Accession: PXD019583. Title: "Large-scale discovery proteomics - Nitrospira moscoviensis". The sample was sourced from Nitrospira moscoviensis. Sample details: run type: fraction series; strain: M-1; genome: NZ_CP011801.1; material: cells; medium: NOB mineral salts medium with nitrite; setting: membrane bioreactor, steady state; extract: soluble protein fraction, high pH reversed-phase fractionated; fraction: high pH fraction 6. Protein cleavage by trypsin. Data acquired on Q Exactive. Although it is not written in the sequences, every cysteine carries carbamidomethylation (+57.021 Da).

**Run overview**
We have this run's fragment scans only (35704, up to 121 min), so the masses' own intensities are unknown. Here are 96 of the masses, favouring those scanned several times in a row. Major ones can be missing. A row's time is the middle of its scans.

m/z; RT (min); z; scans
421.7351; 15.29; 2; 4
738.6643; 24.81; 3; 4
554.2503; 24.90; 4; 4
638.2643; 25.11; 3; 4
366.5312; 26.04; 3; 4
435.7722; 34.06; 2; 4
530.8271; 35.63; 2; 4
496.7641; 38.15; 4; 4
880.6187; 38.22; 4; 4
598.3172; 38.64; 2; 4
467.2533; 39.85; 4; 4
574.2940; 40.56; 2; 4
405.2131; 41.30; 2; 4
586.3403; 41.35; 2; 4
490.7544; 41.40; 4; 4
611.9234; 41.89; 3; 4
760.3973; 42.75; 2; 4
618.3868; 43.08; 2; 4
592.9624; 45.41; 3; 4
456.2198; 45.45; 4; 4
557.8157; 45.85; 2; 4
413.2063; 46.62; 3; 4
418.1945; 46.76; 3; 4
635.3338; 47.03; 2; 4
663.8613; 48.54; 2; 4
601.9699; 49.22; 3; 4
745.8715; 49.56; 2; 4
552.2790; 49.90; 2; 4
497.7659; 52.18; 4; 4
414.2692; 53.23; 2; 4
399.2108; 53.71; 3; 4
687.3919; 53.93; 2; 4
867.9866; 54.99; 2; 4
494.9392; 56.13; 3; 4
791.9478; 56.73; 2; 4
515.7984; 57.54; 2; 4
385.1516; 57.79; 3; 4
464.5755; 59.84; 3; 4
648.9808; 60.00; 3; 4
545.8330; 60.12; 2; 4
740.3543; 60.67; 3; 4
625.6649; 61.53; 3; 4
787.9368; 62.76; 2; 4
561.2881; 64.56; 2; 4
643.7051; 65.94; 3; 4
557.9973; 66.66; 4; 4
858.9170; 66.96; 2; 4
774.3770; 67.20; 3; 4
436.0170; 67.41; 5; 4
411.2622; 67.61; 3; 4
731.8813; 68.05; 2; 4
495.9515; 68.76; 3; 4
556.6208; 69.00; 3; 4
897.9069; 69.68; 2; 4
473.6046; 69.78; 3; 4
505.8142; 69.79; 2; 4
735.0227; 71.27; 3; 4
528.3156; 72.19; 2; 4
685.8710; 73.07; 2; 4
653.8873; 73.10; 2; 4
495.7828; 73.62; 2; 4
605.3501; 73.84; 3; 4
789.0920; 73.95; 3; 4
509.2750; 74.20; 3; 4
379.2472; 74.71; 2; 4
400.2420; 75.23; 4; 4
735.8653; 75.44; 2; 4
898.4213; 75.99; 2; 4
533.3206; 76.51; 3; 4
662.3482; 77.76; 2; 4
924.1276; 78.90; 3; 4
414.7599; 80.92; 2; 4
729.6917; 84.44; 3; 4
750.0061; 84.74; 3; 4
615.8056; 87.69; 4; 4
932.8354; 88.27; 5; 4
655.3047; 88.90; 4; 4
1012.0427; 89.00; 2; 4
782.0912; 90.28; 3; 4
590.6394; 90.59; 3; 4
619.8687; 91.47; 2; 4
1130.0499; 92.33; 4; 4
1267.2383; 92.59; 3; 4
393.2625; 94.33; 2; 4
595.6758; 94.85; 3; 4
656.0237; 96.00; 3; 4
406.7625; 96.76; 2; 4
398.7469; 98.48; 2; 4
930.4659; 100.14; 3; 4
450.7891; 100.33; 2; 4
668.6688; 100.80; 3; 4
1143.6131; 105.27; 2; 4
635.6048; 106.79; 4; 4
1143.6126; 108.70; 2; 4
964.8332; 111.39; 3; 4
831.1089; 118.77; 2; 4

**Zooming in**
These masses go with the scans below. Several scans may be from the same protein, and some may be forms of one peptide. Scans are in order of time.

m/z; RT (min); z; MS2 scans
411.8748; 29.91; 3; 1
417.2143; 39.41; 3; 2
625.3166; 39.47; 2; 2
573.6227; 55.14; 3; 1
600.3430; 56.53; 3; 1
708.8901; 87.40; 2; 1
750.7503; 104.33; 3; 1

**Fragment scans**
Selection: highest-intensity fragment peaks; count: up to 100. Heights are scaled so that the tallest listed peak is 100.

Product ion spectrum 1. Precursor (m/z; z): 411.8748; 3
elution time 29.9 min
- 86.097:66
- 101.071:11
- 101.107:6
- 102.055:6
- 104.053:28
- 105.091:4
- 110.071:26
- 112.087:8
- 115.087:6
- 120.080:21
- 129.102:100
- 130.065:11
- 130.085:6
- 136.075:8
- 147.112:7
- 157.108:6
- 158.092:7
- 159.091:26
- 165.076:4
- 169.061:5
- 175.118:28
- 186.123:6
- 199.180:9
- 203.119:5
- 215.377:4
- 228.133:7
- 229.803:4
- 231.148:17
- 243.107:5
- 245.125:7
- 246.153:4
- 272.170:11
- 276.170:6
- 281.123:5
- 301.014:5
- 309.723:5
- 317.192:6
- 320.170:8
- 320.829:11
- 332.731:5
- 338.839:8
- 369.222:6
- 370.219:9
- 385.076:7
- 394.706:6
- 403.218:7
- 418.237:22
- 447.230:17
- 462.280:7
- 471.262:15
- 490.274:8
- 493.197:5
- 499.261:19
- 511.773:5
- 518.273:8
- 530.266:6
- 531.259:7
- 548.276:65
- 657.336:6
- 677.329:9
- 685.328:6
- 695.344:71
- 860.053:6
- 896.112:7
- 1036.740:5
Identified fragments: E immonium = 102.06, M immonium = 104.05, R-NH3 immonium = 112.09, b2-NH3^2+ = 120.08, y1-H2O = 157.11, y1-NH3 = 158.09, W immonium = 159.09, y1 = 175.12, y2 = 246.15, y3 = 317.19, b3 = 370.22, y4 = 418.24, a4 = 471.26, b4 = 499.26
Likeliest peptide: RVNEWMTAAR
ID confidence: 99%
Could also be: none close
Source protein: Protein argonaute (NITMOv2_3729, A0A0K2GGQ5)

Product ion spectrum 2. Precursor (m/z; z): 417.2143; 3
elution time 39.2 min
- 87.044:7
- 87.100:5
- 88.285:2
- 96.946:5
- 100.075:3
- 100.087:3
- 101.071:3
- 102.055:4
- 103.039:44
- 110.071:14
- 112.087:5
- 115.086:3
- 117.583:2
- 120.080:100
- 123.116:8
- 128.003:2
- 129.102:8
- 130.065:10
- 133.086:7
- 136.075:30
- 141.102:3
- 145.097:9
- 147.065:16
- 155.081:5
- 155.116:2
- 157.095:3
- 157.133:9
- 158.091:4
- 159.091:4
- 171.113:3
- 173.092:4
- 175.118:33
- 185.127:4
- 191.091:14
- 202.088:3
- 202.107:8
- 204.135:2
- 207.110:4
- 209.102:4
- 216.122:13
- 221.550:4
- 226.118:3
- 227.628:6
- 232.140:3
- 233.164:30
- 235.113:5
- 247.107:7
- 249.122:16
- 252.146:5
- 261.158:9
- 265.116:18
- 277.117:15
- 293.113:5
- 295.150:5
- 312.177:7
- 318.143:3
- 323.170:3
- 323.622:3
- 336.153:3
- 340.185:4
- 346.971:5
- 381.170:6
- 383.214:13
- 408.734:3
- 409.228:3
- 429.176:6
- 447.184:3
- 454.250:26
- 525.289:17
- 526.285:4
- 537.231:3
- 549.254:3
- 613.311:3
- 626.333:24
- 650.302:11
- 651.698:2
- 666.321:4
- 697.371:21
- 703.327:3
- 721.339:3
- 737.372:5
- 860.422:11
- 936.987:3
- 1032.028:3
Identified fragments: E immonium = 102.06, H immonium = 110.07, R-NH3 immonium = 112.09, F immonium = 120.08, Y immonium = 136.08, int(AT-CO) = 145.10, int(AT-H2O) = 155.08, y1-NH3 = 158.09, int(AT) = 173.09, y1 = 175.12, int(AH) = 209.10, y4^2+ = 227.63, a2 = 233.16, int(FE-CO) = 249.12, b2 = 261.16, int(EY-CO) = 265.12, int(FE) = 277.12, int(EY) = 293.11, y2-NH3 = 295.15, y2 = 312.18, int(YAT-H2O) = 318.14, int(YAT) = 336.15, y7-H2O^2+ = 340.19, y3 = 383.21, y4 = 454.25, y5 = 525.29, y6 = 626.33, y7 = 697.37
Likeliest peptide: LFEYATAAAHR
ID confidence: 99%
Could also be: none close
Source protein: N5-carboxyaminoimidazole ribonucleotide mutase (purE, A0A0K2GI72)

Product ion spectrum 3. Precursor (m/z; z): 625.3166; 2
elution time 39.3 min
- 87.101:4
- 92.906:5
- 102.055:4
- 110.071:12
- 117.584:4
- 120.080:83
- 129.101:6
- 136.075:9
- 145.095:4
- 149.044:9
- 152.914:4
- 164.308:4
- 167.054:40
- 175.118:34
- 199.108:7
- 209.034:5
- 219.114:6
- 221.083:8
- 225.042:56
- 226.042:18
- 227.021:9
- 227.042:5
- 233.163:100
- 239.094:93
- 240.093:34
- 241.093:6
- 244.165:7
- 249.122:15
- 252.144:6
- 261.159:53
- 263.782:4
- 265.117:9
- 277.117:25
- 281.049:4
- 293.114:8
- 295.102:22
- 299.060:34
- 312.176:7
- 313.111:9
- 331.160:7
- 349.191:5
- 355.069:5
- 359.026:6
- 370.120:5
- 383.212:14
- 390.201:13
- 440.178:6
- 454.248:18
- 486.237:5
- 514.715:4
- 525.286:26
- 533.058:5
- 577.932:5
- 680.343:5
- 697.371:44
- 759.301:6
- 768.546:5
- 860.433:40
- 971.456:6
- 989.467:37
The same neutral mass as scan 2, at another charge and at about the same time. The peaks in common include that scan's b2, y1, y2, y3, y4, y5 and y7.
Identified fragments: E immonium = 102.06, H immonium = 110.07, F immonium = 120.08, Y immonium = 136.08, y1 = 175.12, a2 = 233.16, int(FE-CO) = 249.12, b2 = 261.16, int(EY-CO) = 265.12, int(FE) = 277.12, int(EY) = 293.11, y2 = 312.18, y7^2+ = 349.19, y3 = 383.21, b3 = 390.20, int(FEY) = 440.18, y4 = 454.25, y9-H2O^2+ = 486.24, y5 = 525.29, y7-NH3 = 680.34, y7 = 697.37, y8 = 860.43, y9-H2O = 971.46, y9 = 989.47
Likeliest peptide: LFEYATAAAHR
ID confidence: 99%
Could also be: none close
Source protein: N5-carboxyaminoimidazole ribonucleotide mutase (purE, A0A0K2GI72)

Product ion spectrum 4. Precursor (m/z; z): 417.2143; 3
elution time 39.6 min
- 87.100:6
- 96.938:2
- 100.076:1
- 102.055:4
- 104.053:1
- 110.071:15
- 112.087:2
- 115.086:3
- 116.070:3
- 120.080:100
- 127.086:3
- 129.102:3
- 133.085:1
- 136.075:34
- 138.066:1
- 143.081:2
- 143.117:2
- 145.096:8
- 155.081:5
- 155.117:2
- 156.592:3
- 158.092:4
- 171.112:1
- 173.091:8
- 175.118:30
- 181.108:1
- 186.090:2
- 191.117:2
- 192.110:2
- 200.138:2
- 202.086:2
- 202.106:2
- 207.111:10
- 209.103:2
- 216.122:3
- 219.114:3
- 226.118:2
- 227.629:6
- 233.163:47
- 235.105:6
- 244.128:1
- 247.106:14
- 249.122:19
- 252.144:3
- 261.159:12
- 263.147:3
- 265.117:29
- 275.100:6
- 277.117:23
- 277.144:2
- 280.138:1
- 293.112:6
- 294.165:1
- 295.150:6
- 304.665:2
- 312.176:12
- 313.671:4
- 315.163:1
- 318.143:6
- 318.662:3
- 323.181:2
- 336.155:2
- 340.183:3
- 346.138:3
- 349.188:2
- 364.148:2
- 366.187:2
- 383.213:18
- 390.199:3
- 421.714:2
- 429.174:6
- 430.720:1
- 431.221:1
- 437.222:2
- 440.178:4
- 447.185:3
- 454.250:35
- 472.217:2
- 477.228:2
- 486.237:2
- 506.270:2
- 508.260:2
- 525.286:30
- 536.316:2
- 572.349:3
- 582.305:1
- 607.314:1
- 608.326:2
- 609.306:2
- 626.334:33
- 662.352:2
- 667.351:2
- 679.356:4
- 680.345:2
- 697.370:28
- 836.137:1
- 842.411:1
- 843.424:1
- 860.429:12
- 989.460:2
Same precursor as scan 2 and at about the same time. The peaks in common include that scan's y1, y2, y3, y4, y4^2+, y5, y6 and y7.
Identified fragments: E immonium = 102.06, H immonium = 110.07, R-NH3 immonium = 112.09, int(AA-CO) = 115.09, F immonium = 120.08, Y immonium = 136.08, int(AA) = 143.08, int(AT-CO) = 145.10, int(AT-H2O) = 155.08, y2^2+ = 156.59, y1-NH3 = 158.09, int(AT) = 173.09, y1 = 175.12, int(AH-CO) = 181.11, y3^2+ = 192.11, int(YA-CO) = 207.11, int(AH) = 209.10, y4-NH3^2+ = 219.11, int(ATA-H2O) = 226.12, y4^2+ = 227.63, a2 = 233.16, int(YA) = 235.11, int(ATA) = 244.13, int(FE-CO) = 249.12, b2 = 261.16, y5^2+ = 263.15, int(EY-CO) = 265.12, int(EY-H2O) = 275.10, int(FE) = 277.12, int(AAH) = 280.14, int(EY) = 293.11, y2-H2O = 294.17, y2-NH3 = 295.15, y6-H2O^2+ = 304.67, y2 = 312.18, y6^2+ = 313.67, int(ATAA) = 315.16, int(YAT-H2O) = 318.14, int(YAT) = 336.16, y7-H2O^2+ = 340.18, int(EYA-H2O) = 346.14, y7^2+ = 349.19, int(EYA) = 364.15, y3-NH3 = 366.19, y3 = 383.21, b3 = 390.20, y8-H2O^2+ = 421.71, y8^2+ = 430.72, y4-NH3 = 437.22, int(FEY) = 440.18, y4 = 454.25, y9-H2O^2+ = 486.24, y5-NH3 = 508.26, y5 = 525.29, y6-H2O = 608.33, y6-NH3 = 609.31, y6 = 626.33, y7-H2O = 679.36, y7-NH3 = 680.35, y7 = 697.37, y8 = 860.43
Likeliest peptide: LFEYATAAAHR
ID confidence: 99%
Could also be: none close
Source protein: N5-carboxyaminoimidazole ribonucleotide mutase (purE, A0A0K2GI72)

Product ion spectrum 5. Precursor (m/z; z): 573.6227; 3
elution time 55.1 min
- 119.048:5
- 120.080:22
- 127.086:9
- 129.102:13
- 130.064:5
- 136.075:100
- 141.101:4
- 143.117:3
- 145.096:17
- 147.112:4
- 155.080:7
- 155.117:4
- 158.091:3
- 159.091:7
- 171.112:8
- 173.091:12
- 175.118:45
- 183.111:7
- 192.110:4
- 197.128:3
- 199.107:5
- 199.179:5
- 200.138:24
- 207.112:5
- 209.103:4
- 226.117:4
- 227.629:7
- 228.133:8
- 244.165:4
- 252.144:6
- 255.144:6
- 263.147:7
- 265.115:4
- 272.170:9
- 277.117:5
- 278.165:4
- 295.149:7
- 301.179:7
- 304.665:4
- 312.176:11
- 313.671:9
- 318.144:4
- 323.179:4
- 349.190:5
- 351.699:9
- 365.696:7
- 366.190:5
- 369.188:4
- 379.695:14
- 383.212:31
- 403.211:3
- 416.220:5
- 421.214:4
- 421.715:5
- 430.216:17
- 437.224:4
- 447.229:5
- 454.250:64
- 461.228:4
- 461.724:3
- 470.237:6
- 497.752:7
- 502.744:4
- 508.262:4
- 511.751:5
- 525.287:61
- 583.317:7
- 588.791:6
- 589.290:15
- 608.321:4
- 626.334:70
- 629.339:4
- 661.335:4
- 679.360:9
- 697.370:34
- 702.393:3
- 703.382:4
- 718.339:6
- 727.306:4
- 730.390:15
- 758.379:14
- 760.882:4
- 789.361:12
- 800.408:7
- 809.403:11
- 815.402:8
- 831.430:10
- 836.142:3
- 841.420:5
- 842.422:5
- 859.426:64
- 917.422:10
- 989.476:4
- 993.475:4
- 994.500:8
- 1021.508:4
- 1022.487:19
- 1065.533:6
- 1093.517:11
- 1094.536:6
Against scan 2, the neutral mass is about 469.23 Da heavier. Shared peaks include scan 2's y1, y2, y3, y4, y4^2+, y5, y6 and y7. Moved by the same mass: scan 2's b2 to 730.39 (b6 here).
Identified fragments: F immonium = 120.08, Y immonium = 136.08, int(AT-CO) = 145.10, int(AT-H2O) = 155.08, y1-NH3 = 158.09, a2 = 171.11, int(AT) = 173.09, y1 = 175.12, y3^2+ = 192.11, b2 = 199.11, int(AH) = 209.10, y4^2+ = 227.63, y5^2+ = 263.15, int(FE) = 277.12, y2-NH3 = 295.15, y6-H2O^2+ = 304.67, y2 = 312.18, y6^2+ = 313.67, y7^2+ = 349.19, b6^2+ = 365.70, y3-NH3 = 366.19, int(PDR) = 369.19, y3 = 383.21, b7-H2O^2+ = 421.21, y8-H2O^2+ = 421.72, b7^2+ = 430.22, y4-NH3 = 437.22, y4 = 454.25, b4 = 470.24, b8-H2O^2+ = 502.74, y5-NH3 = 508.26, b8^2+ = 511.75, y5 = 525.29, b5 = 583.32, y6-H2O = 608.32, y6 = 626.33, int(PDRLF) = 629.34, y7-H2O = 679.36, y7 = 697.37, a6 = 702.39, b6 = 730.39, int(PDRLFE) = 758.38, y13^2+ = 760.88, y14-H2O^2+ = 800.41, y14^2+ = 809.40, a7 = 831.43, b7-H2O = 841.42, y8-H2O = 842.42, b7 = 859.43, y9 = 989.48, a8 = 994.50, b8 = 1022.49, a9 = 1065.53, b9 = 1093.52
Likeliest peptide: TPDRLFEYATAAAHR
ID confidence: 99%
Could also be: none close
Source protein: N5-carboxyaminoimidazole ribonucleotide mutase (purE, A0A0K2GI72)

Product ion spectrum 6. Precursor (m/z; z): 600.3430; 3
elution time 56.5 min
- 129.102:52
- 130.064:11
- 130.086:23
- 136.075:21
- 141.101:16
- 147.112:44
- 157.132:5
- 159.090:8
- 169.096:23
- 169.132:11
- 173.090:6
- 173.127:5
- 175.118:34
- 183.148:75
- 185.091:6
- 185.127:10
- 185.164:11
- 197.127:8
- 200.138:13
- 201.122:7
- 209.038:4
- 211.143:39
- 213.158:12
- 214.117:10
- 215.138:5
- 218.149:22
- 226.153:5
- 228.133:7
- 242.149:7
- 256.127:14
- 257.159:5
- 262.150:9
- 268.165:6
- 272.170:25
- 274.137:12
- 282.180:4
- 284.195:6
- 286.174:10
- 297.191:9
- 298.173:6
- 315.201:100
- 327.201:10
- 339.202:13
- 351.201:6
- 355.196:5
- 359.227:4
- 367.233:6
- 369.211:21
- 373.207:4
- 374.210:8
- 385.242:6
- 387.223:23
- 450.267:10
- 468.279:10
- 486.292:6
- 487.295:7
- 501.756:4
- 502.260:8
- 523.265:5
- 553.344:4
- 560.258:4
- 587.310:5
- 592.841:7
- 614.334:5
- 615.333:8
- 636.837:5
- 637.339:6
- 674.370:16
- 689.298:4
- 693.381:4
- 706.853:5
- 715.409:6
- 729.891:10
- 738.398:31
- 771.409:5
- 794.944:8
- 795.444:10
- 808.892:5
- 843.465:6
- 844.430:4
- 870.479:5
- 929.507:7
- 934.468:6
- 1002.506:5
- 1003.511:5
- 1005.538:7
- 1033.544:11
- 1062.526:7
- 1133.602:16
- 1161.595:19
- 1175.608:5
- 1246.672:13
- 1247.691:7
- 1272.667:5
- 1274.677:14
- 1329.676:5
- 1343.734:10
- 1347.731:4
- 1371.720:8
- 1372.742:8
Identified fragments: y1-H2O = 129.10, y1-NH3 = 130.09, Y immonium = 136.08, y1 = 147.11, a2 = 183.15, y2-H2O = 200.14, y2-NH3 = 201.12, b2 = 211.14, y2 = 218.15, int(VPA) = 268.17, y3-H2O = 297.19, y3-NH3 = 298.17, y3 = 315.20, int(PIQ) = 339.20, int(PIQY) = 502.26, y11^2+ = 592.84, y12^2+ = 674.37, b12^2+ = 693.38, y13-NH3^2+ = 729.89, y13^2+ = 738.40, y14^2+ = 794.94, y14^2+ 13C = 795.44, y15^2+ = 843.47, y9 = 929.51, y12 = 1347.73
Likeliest peptide: IPIQYVRPPTYGVPAK
ID confidence: 99%
Could also be: none close
Source protein: Protein argonaute (NITMOv2_3729, A0A0K2GGQ5)

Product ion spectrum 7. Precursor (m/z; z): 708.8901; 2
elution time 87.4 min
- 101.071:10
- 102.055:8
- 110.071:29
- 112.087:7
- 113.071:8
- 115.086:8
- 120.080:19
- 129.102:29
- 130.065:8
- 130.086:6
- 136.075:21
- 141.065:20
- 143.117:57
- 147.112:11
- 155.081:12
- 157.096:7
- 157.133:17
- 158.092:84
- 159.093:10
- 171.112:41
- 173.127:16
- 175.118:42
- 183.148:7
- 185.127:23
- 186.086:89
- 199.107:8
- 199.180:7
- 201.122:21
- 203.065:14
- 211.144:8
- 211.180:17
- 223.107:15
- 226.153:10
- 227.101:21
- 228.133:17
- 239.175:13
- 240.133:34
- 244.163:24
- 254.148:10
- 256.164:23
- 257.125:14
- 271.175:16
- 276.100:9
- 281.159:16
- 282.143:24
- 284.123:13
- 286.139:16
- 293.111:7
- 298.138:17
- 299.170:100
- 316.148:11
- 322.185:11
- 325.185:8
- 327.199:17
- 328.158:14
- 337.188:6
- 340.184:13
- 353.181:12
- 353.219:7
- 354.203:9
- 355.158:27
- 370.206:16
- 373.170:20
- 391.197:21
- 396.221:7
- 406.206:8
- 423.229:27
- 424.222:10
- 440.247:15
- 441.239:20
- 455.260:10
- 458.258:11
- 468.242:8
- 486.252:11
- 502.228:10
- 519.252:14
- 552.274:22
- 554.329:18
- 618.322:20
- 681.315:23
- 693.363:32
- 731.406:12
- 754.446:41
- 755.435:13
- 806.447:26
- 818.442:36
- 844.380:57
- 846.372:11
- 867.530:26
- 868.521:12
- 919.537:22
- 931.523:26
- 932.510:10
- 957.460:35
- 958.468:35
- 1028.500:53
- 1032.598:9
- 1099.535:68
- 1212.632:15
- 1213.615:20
Identified fragments: Q immonium = 101.07, y1-H2O = 129.10, y1-NH3 = 130.09, a2 = 143.12, y1 = 147.11, b2 = 171.11, y2-H2O = 226.15, y2 = 244.16, b3 = 286.14, y3-CH4SO = 327.20, b4-H2O = 355.16, b4 = 373.17, y3 = 391.20, y4-CH4SO = 455.26, a5 = 458.26, b5-H2O = 468.24, b5 = 486.25, y4-NH3 = 502.23, y4 = 519.25, y5-CH4SO = 554.33, y5 = 618.32, y6 = 731.41, y7-CH4SO = 754.45, y7 = 818.44, y8-CH4SO = 867.53, y8 = 931.52
Likeliest peptide: GLDSLLSIVQM[Oxidation]PK
ID confidence: 99%
Could also be: none close
Source protein: N5-carboxyaminoimidazole ribonucleotide mutase (purE, A0A0K2GI72)

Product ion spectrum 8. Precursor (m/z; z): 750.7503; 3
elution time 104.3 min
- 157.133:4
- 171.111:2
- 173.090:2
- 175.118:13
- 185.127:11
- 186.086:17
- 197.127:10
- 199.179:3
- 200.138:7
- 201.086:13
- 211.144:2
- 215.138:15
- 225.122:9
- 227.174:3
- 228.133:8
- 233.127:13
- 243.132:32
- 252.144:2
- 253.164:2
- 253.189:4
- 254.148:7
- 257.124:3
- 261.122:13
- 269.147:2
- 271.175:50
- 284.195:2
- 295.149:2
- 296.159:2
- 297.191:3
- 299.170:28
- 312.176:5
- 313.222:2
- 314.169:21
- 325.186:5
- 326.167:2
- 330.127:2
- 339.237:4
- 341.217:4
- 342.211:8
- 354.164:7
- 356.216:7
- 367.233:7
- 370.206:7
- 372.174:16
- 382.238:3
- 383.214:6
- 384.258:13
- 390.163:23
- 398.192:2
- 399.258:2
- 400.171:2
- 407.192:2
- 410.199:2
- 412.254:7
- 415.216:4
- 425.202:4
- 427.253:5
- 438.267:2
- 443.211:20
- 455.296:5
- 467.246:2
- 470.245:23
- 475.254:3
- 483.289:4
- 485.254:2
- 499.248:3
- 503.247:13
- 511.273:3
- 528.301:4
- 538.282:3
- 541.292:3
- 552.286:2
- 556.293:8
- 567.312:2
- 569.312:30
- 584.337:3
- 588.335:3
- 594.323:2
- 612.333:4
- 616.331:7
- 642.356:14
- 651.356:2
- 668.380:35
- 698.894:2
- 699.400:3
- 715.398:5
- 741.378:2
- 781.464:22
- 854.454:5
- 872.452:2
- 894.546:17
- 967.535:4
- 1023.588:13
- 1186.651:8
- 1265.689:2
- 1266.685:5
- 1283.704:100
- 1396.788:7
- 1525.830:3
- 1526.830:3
Identified fragments: int(LA-CO) = 157.13, int(GI) = 171.11, int(AE-CO) = 173.09, y1 = 175.12, int(LA) = 185.13, b3 = 186.09, int(IL-CO) = 199.18, int(AE) = 201.09, int(IP) = 211.14, int(EL-CO) = 215.14, int(EL-H2O) = 225.12, int(IL) = 227.17, int(GGI) = 228.13, int(PY-CO) = 233.13, int(EL) = 243.13, int(PY) = 261.12, a4 = 271.18, int(GIL) = 284.20, y2-NH3 = 295.15, int(LAE-H2O) = 296.16, b4 = 299.17, y2 = 312.18, int(LAE) = 314.17, int(GGIL) = 341.22, int(ELE-H2O) = 354.16, int(LEI) = 356.22, int(ELE) = 372.17, y3 = 383.21, a5 = 384.26, int(PYE) = 390.16, int(LVVS) = 399.26, b5 = 412.25, int(ILAE) = 427.25, int(AELE) = 443.21, a6 = 455.30, y4 = 470.25, b6 = 483.29, int(EIPY) = 503.25, y5-NH3 = 552.29, y5 = 569.31, a7 = 584.34, b7-H2O = 594.32, b7 = 612.33, int(PYELL) = 616.33, y11^2+ = 642.36, y6-NH3 = 651.36, y6 = 668.38, y12^2+ = 698.89, y12^2+ 13C = 699.40, int(PYELLV) = 715.40, y7 = 781.46, b9 = 854.45, y8 = 894.55, b10 = 967.54, y9 = 1023.59, y10 = 1186.65, y11-H2O = 1265.69, y11-NH3 = 1266.69, y11 = 1283.70, y12 = 1396.79, y13 = 1525.83, y13 13C = 1526.83
Likeliest peptide: AGGILAELEIPYELLVVSAHR
ID confidence: 99%
Could also be: none close
Source protein: N5-carboxyaminoimidazole ribonucleotide mutase (purE, A0A0K2GI72)

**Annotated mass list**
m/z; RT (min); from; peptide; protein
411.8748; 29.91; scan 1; RVNEWMTAAR; Protein argonaute (A0A0K2GGQ5)
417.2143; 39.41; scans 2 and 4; LFEYATAAAHR; purE
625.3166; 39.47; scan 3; LFEYATAAAHR; purE
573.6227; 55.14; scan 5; TPDRLFEYATAAAHR; purE
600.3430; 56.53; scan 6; IPIQYVRPPTYGVPAK; Protein argonaute (A0A0K2GGQ5)
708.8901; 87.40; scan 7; GLDSLLSIVQM[Oxidation]PK; purE
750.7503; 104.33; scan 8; AGGILAELEIPYELLVVSAHR; purE

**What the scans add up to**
- Scans 1 and 6: 2 peptides of Protein argonaute (NITMOv2_3729, A0A0K2GGQ5). These scans cover residues 55-64 and 194-209 of its 480 residues.
- Scans 2, 3, 4, 5, 7 and 8: 4 peptides of N5-carboxyaminoimidazole ribonucleotide mutase (purE, A0A0K2GI72). These scans cover residues 42-77 and 116-128 of its 196 residues.